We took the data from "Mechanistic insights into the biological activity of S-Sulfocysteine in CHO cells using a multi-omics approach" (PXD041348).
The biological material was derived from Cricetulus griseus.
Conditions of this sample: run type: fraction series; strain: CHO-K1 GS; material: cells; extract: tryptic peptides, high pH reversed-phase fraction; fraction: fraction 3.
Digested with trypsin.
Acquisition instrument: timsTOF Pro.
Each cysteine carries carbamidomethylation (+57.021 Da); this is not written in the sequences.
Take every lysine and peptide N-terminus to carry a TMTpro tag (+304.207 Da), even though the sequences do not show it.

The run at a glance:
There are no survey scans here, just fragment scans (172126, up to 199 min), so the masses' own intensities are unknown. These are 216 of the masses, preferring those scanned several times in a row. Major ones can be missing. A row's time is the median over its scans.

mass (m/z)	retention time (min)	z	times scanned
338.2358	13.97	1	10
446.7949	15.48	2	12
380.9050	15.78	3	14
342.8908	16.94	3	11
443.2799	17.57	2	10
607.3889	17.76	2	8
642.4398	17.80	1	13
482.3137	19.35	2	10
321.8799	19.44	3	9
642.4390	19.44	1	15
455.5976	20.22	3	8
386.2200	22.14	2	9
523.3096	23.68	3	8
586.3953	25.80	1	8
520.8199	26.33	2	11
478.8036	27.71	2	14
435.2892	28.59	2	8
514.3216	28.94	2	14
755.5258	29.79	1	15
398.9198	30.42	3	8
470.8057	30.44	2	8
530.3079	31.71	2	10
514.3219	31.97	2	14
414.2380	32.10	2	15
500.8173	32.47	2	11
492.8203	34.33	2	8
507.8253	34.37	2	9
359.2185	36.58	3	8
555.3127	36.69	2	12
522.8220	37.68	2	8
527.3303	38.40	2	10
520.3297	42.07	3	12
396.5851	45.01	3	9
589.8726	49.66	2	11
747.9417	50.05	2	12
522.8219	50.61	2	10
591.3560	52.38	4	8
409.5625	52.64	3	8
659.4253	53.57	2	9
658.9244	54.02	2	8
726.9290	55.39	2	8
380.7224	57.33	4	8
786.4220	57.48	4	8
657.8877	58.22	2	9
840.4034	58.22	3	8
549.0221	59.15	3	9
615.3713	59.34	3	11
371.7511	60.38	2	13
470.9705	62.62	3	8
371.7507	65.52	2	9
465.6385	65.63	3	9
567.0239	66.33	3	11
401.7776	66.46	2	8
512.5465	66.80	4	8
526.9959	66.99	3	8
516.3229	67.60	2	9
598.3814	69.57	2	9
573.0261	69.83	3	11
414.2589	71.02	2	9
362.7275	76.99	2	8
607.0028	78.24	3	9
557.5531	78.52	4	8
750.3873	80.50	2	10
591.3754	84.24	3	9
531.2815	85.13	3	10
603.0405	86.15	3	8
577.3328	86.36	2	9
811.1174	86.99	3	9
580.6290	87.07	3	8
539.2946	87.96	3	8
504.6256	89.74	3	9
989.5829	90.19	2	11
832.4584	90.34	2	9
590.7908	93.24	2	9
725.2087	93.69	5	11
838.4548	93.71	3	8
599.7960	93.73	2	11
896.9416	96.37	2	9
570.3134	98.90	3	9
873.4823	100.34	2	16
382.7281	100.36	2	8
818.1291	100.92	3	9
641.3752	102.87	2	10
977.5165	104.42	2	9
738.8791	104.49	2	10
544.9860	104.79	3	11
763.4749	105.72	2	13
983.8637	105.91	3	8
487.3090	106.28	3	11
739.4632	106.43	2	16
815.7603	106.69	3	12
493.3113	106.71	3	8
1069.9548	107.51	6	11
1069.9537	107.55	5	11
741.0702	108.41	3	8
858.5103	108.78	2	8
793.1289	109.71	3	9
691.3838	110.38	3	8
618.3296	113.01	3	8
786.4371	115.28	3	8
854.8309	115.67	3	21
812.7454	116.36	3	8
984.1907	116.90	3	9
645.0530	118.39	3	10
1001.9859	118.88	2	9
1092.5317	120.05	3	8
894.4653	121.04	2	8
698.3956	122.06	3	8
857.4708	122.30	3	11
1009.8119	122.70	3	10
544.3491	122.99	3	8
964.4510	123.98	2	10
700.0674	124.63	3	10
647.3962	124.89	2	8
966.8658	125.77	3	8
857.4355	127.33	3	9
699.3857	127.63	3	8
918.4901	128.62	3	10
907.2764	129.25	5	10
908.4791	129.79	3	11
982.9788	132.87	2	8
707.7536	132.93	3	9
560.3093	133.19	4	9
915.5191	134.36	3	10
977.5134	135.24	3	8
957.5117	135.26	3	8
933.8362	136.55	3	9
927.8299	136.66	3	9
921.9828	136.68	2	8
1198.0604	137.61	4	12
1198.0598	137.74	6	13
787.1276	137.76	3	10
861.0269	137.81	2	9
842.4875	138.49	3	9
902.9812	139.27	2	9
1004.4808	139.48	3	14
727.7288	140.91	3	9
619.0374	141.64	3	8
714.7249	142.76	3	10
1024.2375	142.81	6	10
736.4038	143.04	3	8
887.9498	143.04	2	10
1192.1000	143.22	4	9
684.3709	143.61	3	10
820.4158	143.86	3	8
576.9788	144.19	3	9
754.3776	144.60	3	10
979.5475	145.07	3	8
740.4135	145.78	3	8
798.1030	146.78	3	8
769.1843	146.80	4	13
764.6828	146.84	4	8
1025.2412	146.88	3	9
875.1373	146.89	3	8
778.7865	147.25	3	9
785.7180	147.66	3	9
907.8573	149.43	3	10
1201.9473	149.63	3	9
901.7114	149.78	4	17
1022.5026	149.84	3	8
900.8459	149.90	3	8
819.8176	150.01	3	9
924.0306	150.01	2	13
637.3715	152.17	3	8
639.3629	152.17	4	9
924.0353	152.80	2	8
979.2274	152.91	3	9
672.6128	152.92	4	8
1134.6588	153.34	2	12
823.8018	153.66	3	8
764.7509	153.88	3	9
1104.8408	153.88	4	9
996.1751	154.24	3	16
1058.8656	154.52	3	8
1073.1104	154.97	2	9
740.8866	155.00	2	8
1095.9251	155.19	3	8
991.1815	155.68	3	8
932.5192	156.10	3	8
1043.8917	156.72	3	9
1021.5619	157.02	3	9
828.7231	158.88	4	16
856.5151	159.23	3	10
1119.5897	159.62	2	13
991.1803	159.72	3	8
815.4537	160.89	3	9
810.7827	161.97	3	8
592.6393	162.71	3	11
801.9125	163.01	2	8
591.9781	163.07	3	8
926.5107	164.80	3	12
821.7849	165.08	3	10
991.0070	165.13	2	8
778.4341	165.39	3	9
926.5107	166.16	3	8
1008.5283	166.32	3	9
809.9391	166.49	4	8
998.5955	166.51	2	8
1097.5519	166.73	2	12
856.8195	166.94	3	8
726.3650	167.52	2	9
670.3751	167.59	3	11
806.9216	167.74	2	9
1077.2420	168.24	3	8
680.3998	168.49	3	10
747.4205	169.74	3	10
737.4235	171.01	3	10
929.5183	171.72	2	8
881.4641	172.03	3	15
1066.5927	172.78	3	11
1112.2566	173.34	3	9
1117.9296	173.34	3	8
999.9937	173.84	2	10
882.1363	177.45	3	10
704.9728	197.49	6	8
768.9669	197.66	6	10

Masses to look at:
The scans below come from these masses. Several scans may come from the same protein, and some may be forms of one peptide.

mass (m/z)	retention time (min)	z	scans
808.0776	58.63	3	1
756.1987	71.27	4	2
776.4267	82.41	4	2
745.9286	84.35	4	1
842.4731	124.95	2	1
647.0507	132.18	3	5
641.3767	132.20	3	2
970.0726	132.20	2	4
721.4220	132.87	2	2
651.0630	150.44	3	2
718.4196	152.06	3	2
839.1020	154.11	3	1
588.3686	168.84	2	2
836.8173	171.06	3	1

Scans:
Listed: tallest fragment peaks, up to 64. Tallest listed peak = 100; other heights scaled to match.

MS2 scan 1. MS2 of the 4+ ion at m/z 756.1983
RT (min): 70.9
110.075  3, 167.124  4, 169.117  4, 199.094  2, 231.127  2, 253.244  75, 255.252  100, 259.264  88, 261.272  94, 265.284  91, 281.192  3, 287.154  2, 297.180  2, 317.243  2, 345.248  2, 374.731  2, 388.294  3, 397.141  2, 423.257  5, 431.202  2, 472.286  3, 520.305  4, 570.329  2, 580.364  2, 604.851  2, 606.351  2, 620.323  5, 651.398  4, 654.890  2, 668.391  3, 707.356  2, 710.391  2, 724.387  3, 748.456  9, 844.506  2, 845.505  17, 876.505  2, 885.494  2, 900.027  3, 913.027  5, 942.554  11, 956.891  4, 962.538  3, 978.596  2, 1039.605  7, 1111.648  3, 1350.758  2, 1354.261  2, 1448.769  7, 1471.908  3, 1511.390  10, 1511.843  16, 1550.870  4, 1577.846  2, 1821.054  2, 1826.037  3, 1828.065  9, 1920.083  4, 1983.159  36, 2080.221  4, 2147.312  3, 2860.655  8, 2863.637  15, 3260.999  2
Peak annotations:
580.364	y2 +EK
651.398	y3 +A
748.456	y4 +P
374.731	y4^2
845.505	y5 +P
423.257	y5^2
942.554	y6 +P
1039.605	y7 +P
520.305	y7^2
1471.908	y8 +K
620.323	b3 +EAD
707.356	b4 +S
570.329	b5^2 +K
668.391	b7^2 +PV
1550.870	b9 +SQ
1983.159	b10 +K
2080.221	b11 +P
1511.390	prec^2
Ranked matches:
#1 EADSKPVSQKPPPPAEK	secure, 99%
Source protein: BAG family molecular chaperone regulator 3 (Bag3, G3ICC2)

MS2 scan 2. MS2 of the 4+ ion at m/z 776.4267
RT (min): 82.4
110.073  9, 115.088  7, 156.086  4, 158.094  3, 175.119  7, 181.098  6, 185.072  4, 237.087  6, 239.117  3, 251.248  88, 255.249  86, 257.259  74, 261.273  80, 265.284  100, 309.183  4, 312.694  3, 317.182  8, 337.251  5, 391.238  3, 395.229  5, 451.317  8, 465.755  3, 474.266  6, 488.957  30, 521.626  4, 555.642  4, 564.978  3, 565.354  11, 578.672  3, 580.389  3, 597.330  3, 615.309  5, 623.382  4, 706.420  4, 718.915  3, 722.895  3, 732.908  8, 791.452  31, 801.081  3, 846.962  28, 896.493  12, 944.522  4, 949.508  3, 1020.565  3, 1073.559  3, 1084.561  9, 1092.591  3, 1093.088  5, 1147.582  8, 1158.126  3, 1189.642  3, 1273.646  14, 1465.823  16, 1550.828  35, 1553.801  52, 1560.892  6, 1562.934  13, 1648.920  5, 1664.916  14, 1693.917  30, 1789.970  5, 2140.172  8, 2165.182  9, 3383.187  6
Peak annotations:
451.317	y1 +K
565.354	y2 +N
791.452	y4 +PE
1020.565	y6 +TQ
732.908	b10^2
846.962	b12^2 +PM
564.978	b12^3
1789.970	b13 +P
597.330	b13^3
1092.591	b17^2
312.694	b3-18^2
110.073	immonium H
1093.088	b17^2 13C
Ranked matches:
#1 VHTVVDRPQQPMPPPVTQPENK	probable, 90%
Source protein: BAG family molecular chaperone regulator 3 (Bag3, G3ICC2)

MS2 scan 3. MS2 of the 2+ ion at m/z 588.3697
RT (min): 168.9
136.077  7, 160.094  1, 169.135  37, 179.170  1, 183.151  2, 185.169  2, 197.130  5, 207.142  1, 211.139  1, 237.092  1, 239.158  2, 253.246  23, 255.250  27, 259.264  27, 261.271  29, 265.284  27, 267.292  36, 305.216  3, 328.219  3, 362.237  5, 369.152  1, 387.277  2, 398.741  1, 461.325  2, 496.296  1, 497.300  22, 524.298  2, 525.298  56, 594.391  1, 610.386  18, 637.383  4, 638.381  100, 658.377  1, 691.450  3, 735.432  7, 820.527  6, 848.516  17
Peak annotations:
328.219	y3 +PVI
362.237	b1 +G
525.298	b2 +Y
638.381	b3 +I
735.432	b4 +P
848.516	b5 +I
497.300	a2
610.386	a3
820.527	a5
136.077	immonium Y
Ranked matches:
#1 GYIPIPVI	uncertain, 45%
#2 GYIPIPVL	uncertain, 45%
Source protein: BAG family molecular chaperone regulator 3 (Bag3, G3ICC2)

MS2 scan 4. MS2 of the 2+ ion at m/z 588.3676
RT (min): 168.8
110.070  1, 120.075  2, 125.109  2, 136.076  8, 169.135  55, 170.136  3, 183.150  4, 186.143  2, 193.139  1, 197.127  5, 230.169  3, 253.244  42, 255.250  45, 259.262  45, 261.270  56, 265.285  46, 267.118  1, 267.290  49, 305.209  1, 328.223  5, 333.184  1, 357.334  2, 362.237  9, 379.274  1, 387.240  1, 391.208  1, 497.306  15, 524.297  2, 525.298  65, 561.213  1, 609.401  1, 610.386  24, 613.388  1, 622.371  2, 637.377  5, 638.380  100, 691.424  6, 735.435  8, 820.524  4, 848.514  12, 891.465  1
Peak annotations:
328.223	y3 +PVI
362.237	b1 +G
525.298	b2 +Y
638.380	b3 +I
735.435	b4 +P
848.514	b5 +I
497.306	a2
610.386	a3
820.524	a5
136.076	immonium Y
Ranked matches:
#1 GYIPIPVI	uncertain, 45%
#2 GYIPIPVL	uncertain, 45%
Source protein: BAG family molecular chaperone regulator 3 (Bag3, G3ICC2)

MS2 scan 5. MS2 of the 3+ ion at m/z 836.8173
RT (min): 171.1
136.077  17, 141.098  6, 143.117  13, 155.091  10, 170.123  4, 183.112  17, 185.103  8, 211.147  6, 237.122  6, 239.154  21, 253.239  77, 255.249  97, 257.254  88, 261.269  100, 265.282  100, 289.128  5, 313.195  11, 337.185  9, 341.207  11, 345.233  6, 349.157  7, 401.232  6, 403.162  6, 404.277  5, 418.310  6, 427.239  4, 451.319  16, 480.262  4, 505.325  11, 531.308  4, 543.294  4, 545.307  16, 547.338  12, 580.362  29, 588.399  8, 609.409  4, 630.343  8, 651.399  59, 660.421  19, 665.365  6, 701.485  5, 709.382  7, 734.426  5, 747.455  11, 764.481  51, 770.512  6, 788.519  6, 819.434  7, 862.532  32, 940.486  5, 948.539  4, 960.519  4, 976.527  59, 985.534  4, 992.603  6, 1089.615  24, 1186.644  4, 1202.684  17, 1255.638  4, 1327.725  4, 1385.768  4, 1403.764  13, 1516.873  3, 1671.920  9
Peak annotations:
451.319	y1 +K
580.362	y2 +E
651.399	y3 +A
764.481	y4 +L
992.603	y6 +EV
547.338	b2 +LE
660.421	b3 +L
747.455	b4 +S
976.527	b6 +DN
1089.615	b7 +I
1202.684	b8 +I
1403.764	b11 +SGG
1385.768	b11-18
Ranked matches:
#1 LELSDNIISGGLEVLAEK	secure, 99%
Source protein: Acidic leucine-rich nuclear phosphoprotein 32 family member (Anp32e, A0A8C2MEU4)

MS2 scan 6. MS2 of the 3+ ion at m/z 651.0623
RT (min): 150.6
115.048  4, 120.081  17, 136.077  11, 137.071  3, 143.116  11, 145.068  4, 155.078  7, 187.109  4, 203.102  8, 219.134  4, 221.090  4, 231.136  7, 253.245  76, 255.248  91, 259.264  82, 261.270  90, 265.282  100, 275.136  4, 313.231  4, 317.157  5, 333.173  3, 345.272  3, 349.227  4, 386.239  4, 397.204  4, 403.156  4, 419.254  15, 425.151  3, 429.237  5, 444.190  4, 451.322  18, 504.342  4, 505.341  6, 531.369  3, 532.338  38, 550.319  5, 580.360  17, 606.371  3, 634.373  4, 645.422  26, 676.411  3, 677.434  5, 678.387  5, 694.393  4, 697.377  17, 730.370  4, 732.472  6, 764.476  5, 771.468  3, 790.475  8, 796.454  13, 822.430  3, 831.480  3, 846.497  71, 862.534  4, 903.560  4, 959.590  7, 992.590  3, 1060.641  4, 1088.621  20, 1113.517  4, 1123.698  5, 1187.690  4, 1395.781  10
Against scan 5, this peptide measures about 557.26 Da lighter. Shared peaks include that scan's y1, y2, y4 and y6. Shifted by that mass: scan 5's b6 to 419.254 (b1 here), b7 to 532.338 (b2 here), b8 to 645.422 (b3 here), b11 to 846.497 (b6 here).
Peak annotations:
451.322	y1 +K
580.360	y2 +E
764.476	y4 +LA
992.590	y6 +EV
419.254	b1 +N
532.338	b2 +I
645.422	b3 +I
846.497	b6 +SGG
1088.621	b8 +LE
1187.690	b9 +V
634.373	y3-17
771.468	b5-18
504.342	a2
Ranked matches:
#1 NIISGGLEVLAEK	secure, 99%
Source protein: Acidic leucine-rich nuclear phosphoprotein 32 family member (Anp32e, A0A8C2MEU4)

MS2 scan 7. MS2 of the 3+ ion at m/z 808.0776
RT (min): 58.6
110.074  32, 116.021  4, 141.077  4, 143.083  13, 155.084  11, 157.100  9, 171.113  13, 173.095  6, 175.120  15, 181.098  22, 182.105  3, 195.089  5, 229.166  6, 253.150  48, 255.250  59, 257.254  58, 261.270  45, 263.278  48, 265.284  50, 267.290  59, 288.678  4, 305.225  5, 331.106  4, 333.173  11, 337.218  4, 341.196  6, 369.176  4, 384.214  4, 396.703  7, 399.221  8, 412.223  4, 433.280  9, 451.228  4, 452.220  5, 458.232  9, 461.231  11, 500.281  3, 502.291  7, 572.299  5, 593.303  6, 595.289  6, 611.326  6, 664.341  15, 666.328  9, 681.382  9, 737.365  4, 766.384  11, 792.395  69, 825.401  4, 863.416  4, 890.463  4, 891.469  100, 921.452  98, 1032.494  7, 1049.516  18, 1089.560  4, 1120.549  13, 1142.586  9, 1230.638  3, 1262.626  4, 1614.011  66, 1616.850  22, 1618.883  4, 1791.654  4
Peak annotations:
175.120	y1 +R
458.232	y4 +GPE
595.289	y5 +H
666.328	y6 +A
737.365	y7 +A
921.452	y9 +PS
461.231	y9^2
1049.516	y10 +Q
1120.549	y11 +A
1262.626	y13 +AA
766.384	y16^2 +PTA
433.280	b1 +Q
593.303	b2 +C
664.341	b3 +A
792.395	b4 +Q
891.469	b5 +V
1089.560	b7 +PT
452.220	y9-18^2
1032.494	y10-17
1142.586	b8-18
143.083	internal AA
195.089	internal HG
110.074	immonium H
Ranked matches:
#1 QCAQVPTAAAAQPSAAHGPER	secure, 99%
Source protein: BAG family molecular chaperone regulator 3 (Bag3, G3ICC2)

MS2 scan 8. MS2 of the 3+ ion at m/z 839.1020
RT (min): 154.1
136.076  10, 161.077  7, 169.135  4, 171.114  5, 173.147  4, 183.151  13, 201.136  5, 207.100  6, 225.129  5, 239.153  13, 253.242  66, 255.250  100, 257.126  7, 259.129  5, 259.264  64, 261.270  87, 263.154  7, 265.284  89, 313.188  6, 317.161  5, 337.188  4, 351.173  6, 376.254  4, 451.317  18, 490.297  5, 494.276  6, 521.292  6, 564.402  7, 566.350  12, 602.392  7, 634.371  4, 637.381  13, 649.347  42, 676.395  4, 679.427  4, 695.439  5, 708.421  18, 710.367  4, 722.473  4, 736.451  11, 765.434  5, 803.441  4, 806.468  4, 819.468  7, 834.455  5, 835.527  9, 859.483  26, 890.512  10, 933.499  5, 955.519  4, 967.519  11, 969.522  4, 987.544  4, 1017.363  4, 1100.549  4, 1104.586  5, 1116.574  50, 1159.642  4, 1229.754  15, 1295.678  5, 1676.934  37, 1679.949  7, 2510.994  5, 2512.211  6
Peak annotations:
451.317	y1 +K
566.350	y2 +D
637.381	y3 +A
708.421	y4 +A
967.519	y7 +GAM
521.292	b2 +SE
649.347	b3 +Q
859.483	b5 +PL
987.544	b6 +Q
1116.574	b7 +E
969.522	b6-18
Ranked matches:
#1 SEQPLQEIMGMGAMAADK	secure, 99%
Source protein: BAG family molecular chaperone regulator 3 (Bag3, G3ICC2)

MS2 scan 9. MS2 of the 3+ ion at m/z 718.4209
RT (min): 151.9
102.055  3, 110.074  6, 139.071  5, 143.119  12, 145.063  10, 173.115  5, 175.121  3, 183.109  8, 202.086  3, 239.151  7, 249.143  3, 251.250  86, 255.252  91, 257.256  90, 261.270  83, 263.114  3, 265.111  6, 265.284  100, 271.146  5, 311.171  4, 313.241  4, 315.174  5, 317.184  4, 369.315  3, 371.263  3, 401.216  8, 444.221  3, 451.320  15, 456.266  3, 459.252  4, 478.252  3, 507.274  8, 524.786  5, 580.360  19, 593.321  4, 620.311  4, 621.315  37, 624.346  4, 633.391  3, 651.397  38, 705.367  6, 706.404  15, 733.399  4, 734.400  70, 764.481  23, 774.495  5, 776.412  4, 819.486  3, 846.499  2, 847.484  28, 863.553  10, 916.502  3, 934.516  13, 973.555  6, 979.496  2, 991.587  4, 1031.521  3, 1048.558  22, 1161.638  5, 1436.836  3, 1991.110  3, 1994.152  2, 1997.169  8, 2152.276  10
Compared with scan 6, the neutral mass is about 202.08 Da heavier. The peaks in common include that scan's y1, y2 and y4. Moved by the same mass: scan 6's b1 to 621.315 (b3 here), b2 to 734.400 (b4 here), b3 to 847.484 (b5 here), b6 to 1048.558 (b8 here).
Peak annotations:
451.320	y1 +K
580.360	y2 +E
651.397	y3 +A
764.481	y4 +L
863.553	y5 +V
507.274	b2 +SD
621.315	b3 +N
734.400	b4 +I
847.484	b5 +I
934.516	b6 +S
1048.558	b8 +GG
1161.638	b9 +L
633.391	y3-18
916.502	b6-18
1031.521	b8-17
593.321	a3
706.404	a4
819.486	a5
102.055	immonium E
Ranked matches:
#1 SDNIISGGLEVLAEK	probable, 90%
Source protein: Acidic leucine-rich nuclear phosphoprotein 32 family member (Anp32e, A0A8C2MEU4)

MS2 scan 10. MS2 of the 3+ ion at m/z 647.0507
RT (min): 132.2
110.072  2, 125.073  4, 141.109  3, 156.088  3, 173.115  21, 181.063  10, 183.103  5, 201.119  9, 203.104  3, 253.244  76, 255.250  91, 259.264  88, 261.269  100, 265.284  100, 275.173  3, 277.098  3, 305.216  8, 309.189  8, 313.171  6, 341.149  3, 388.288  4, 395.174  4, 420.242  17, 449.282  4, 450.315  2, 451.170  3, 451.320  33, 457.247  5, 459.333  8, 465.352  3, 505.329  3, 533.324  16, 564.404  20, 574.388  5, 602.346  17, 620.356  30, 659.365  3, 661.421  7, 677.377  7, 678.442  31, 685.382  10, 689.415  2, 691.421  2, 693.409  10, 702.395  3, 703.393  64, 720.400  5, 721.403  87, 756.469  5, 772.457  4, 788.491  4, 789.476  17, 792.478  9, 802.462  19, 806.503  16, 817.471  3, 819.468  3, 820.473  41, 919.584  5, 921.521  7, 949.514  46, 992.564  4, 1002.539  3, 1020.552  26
Peak annotations:
451.320	y1 +K
564.404	y2 +L
678.442	y3 +N
806.503	y4 +Q
919.584	y5 +L
420.242	b1 +D
533.324	b2 +L
620.356	b3 +S
721.403	b4 +T
820.473	b5 +V
949.514	b6 +E
1020.552	b7 +A
661.421	y3-17
788.491	y4-18
789.476	y4-17
602.346	b3-18
703.393	b4-18
802.462	b5-18
1002.539	b7-18
505.329	a2
693.409	a4
792.478	a5
921.521	a6
305.216	intact tag
Ranked matches:
#1 DLSTVEALQNLK	secure, 99%
Source protein: Acidic leucine-rich nuclear phosphoprotein 32 family member (Anp32e, A0A8C2MEU4)

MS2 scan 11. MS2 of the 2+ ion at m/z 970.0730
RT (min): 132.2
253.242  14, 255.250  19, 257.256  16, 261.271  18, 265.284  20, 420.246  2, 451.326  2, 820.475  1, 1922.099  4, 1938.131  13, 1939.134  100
Same neutral mass as scan 10, in a different charge state and at about the same time. Shared peaks include that scan's b1, b5 and y1.
Peak annotations:
451.326	y1 +K
420.246	b1 +D
820.475	b5
1939.134	prec
Ranked matches:
#1 DLSTVEALQNLK	probable, 90%
Source protein: Acidic leucine-rich nuclear phosphoprotein 32 family member (Anp32e, A0A8C2MEU4)

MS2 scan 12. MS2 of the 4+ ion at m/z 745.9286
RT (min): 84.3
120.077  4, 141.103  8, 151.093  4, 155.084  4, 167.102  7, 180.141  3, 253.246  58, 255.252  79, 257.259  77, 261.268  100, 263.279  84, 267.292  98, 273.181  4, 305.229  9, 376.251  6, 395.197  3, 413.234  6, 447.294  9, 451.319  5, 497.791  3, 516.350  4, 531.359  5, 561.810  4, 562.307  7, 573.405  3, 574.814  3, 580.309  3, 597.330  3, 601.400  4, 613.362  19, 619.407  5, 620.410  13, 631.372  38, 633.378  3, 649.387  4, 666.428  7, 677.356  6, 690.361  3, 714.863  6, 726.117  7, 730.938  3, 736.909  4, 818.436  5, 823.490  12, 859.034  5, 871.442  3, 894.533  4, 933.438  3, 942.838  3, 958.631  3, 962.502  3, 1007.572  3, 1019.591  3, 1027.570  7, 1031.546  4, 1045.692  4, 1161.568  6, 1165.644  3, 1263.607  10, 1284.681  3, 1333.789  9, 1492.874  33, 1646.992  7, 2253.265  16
Peak annotations:
451.319	y1 +K
619.407	y3 +PA
823.490	y10^2
894.533	y12^2 +AA
2253.265	y17
376.251	b1 +A
631.372	b4 +APS
601.400	y3-18
613.362	b4-18
516.350	a3
Ranked matches:
#1 AAPSPPPAEAAAPKPEAEAPAK	probable, 90%
Source protein: BAG family molecular chaperone regulator 3 (Bag3, G3ICC2)

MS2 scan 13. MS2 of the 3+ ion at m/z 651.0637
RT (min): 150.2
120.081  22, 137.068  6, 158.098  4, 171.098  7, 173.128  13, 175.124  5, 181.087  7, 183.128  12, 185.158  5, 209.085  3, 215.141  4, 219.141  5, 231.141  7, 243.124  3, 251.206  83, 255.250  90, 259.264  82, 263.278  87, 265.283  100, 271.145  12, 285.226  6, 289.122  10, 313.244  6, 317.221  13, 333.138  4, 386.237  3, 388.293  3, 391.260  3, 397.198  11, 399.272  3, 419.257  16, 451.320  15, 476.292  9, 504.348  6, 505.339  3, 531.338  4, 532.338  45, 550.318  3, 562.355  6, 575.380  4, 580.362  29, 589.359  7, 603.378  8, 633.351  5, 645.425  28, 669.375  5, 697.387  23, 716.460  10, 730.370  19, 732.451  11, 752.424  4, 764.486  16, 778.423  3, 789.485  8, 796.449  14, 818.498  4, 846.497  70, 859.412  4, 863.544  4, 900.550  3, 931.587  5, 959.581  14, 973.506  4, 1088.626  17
Same precursor as scan 6 and at about the same time. Shared peaks include scan 6's b1, b2, b3, b6, b8, y1, y2 and y4.
Peak annotations:
451.320	y1 +K
580.362	y2 +E
764.486	y4 +LA
863.544	y5 +V
419.257	b1 +N
532.338	b2 +I
645.425	b3 +I
732.451	b4 +S
789.485	b5 +G
846.497	b6 +G
959.581	b7 +L
1088.626	b8 +E
562.355	y2-18
391.260	a1
504.348	a2
931.587	a7
Ranked matches:
#1 NIISGGLEVLAEK	secure, 99%
Source protein: Acidic leucine-rich nuclear phosphoprotein 32 family member (Anp32e, A0A8C2MEU4)

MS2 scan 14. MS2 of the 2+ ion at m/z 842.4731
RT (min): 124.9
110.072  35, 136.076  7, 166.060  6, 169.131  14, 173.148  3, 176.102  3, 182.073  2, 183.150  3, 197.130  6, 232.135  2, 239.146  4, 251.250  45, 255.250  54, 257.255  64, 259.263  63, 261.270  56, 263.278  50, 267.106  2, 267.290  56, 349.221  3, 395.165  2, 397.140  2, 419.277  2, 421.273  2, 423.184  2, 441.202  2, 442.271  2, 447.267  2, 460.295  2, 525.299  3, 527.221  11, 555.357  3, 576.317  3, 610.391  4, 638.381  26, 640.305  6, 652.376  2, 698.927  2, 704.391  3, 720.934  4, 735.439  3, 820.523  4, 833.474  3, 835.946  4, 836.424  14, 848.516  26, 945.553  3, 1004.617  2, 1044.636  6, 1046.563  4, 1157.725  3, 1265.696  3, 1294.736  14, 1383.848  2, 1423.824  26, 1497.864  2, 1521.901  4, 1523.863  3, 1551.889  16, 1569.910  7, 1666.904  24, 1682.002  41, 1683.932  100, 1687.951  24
Peak annotations:
527.221	y4
640.305	y5 +I
836.424	y7 +PV
1046.563	y9 +PI
525.299	b2 +GY
638.381	b3 +I
735.439	b4 +P
848.516	b5 +I
1044.636	b7 +PV
1157.725	b8 +I
1423.824	b10 +HE
1551.889	b11 +Q
610.391	a3
820.523	a5
833.474	prec-18^2
1683.932	prec
395.165	internal HEQ
576.317	internal PVIHE
110.072	immonium H
136.076	immonium Y
Ranked matches:
#1 GYIPIPVIHEQN	secure, 99%
Source protein: BAG family molecular chaperone regulator 3 (Bag3, G3ICC2)

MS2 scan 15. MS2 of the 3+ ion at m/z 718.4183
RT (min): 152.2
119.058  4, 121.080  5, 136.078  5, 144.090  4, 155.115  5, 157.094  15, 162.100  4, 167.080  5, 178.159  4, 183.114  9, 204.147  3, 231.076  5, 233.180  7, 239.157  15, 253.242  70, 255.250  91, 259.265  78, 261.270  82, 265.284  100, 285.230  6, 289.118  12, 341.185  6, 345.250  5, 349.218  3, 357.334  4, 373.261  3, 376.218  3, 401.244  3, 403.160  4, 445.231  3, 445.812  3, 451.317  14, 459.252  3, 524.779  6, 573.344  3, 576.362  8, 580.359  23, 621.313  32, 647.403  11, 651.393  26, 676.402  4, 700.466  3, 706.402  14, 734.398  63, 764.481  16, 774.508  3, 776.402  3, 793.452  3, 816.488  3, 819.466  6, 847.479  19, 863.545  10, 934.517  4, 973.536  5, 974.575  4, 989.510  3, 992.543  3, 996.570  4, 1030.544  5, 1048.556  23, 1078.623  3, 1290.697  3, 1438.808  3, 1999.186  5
Same precursor as scan 9 and at about the same time. The peaks in common include scan 9's b5, b6, b8, y1, y2, y3, y4 and y5.
Peak annotations:
451.317	y1 +K
580.359	y2 +E
651.393	y3 +A
764.481	y4 +L
863.545	y5 +V
621.313	b3 +SDN
734.398	b4 +I
847.479	b5 +I
934.517	b6 +S
1048.556	b8 +GG
1290.697	b10 +LE
974.575	y6-18
573.344	y8-17^2
973.536	b7-18
1030.544	b8-18
706.402	a4
Ranked matches:
#1 SDNIISGGLEVLAEK	secure, 99%
Source protein: Acidic leucine-rich nuclear phosphoprotein 32 family member (Anp32e, A0A8C2MEU4)

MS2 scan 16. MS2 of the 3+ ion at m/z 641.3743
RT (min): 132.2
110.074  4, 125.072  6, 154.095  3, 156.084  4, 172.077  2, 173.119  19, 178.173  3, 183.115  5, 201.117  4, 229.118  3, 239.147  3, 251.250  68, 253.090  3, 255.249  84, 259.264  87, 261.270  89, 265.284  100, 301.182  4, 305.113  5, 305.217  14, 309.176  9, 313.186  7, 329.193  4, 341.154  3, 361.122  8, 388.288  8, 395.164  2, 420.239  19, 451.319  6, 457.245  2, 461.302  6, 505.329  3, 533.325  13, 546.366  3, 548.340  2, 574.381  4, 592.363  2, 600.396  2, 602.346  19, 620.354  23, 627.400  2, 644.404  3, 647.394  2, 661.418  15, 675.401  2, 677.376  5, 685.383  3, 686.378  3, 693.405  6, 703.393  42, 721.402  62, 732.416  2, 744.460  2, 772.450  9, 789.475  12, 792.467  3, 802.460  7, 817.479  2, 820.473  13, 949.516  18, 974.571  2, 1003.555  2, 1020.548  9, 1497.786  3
Relative to scan 10, the neutral mass is about 17.03 Da lighter. The peaks in common include scan 10's b1, b2, b3, b4, b5, b6, b7 and y1. Shifted by that mass: scan 10's y3 to 661.418, y4 to 789.475.
Peak annotations:
451.319	y1 +K
661.418	y3 +N[-17.0265]L
789.475	y4 +Q
420.239	b1 +D
533.325	b2 +L
620.354	b3 +S
721.402	b4 +T
820.473	b5 +V
949.516	b6 +E
1020.548	b7 +A
772.450	y4-17
602.346	b3-18
703.393	b4-18
802.460	b5-18
505.329	a2
592.363	a3
693.405	a4
313.186	internal ALQ
Ranked matches:
#1 DLSTVEALQN[-17.0265]LK	favoured, 70%
#2 anything else	outside chance, 30%
Source protein: Acidic leucine-rich nuclear phosphoprotein 32 family member (Anp32e, A0A8C2MEU4), if the peptide is right

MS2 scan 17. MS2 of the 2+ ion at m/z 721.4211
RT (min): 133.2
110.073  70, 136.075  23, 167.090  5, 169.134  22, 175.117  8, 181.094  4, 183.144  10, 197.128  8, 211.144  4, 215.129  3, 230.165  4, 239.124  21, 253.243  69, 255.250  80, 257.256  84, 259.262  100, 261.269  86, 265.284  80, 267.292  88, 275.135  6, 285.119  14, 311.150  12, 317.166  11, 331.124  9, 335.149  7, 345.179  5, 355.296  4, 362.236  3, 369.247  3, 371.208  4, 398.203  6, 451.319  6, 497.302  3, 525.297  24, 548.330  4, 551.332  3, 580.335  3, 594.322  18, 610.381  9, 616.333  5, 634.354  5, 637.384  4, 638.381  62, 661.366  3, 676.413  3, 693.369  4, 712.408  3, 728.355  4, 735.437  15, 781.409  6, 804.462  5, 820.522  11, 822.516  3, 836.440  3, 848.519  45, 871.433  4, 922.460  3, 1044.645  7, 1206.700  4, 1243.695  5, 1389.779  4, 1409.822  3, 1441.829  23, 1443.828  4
Peak annotations:
285.119	y2 +HE
398.203	y3 +I
594.322	y5 +PV
804.462	y7 +PI
362.236	b1 +G
525.297	b2 +Y
638.381	b3 +I
735.437	b4 +P
848.519	b5 +I
1044.645	b7 +PV
497.302	a2
610.381	a3
820.522	a5
712.408	prec-18^2
1441.829	prec
110.073	immonium H
136.075	immonium Y
Ranked matches:
#1 GYIPIPVIHE	uncertain, 50%
#2 GYIPIPVLHE	uncertain, 50%
Source protein: BAG family molecular chaperone regulator 3 (Bag3, G3ICC2)

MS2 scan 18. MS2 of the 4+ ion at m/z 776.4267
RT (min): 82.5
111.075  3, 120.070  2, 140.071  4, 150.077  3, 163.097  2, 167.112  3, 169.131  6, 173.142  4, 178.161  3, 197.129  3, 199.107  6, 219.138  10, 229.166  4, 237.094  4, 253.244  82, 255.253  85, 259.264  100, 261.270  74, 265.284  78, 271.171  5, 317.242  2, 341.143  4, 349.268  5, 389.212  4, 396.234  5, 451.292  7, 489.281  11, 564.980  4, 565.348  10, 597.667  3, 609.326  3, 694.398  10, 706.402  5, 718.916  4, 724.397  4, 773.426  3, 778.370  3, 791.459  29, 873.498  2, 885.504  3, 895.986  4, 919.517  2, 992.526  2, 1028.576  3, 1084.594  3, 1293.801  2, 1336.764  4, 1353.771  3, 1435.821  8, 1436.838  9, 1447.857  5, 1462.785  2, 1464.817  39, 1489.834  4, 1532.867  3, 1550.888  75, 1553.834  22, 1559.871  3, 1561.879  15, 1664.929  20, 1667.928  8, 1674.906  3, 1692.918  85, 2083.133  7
Peak annotations:
694.398	y3 +ENK
791.459	y4 +P
396.234	y4^2
919.517	y5 +Q
271.171	b2^2 +VH
1336.764	b9
1464.817	b10 +Q
1561.879	b11 +P
1692.918	b12 +M
564.980	b12^3
992.526	b15^2 +PPP
2083.133	b16 +V
724.397	b10-17^2
1674.906	b12-18
1436.838	a10
1664.929	a12
341.143	internal PEN
Ranked matches:
#1 VHTVVDRPQQPMPPPVTQPENK	probable, 90%
Source protein: BAG family molecular chaperone regulator 3 (Bag3, G3ICC2)

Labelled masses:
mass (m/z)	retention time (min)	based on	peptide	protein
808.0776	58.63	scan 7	QCAQVPTAAAAQPSAAHGPER	Bag3
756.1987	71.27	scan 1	EADSKPVSQKPPPPAEK	Bag3
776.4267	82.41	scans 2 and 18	VHTVVDRPQQPMPPPVTQPENK	Bag3
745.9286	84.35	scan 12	AAPSPPPAEAAAPKPEAEAPAK	Bag3
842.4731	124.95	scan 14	GYIPIPVIHEQN	Bag3
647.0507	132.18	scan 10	DLSTVEALQNLK	Anp32e
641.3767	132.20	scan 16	DLSTVEALQN[-17.0265]LK (uncertain)	Anp32e, if the peptide is right
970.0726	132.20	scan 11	DLSTVEALQNLK	Anp32e
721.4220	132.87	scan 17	GYIPIPVIHE (I or L uncertain)	Bag3
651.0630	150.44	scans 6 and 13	NIISGGLEVLAEK	Anp32e
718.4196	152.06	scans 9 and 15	SDNIISGGLEVLAEK	Anp32e
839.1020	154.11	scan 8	SEQPLQEIMGMGAMAADK	Bag3
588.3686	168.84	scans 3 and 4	GYIPIPVI (I or L uncertain)	Bag3
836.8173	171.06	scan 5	LELSDNIISGGLEVLAEK	Anp32e

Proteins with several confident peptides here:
- Scans 1, 2, 3, 4, 7, 8, 12, 14, 17 and 18: 8 peptides of BAG family molecular chaperone regulator 3 (Bag3, G3ICC2). These scans cover residues 94-103, 153-173, 206-217, 297-318, 343-359, 394-415 and 514-531 of its 571 residues.
- Scans 5, 6, 9, 10, 11, 13 and 15: 4 peptides of Acidic leucine-rich nuclear phosphoprotein 32 family member (Anp32e, A0A8C2MEU4). These scans cover residues 69-86 and 102-113 of its 262 residues. Scan 16 may belong here too.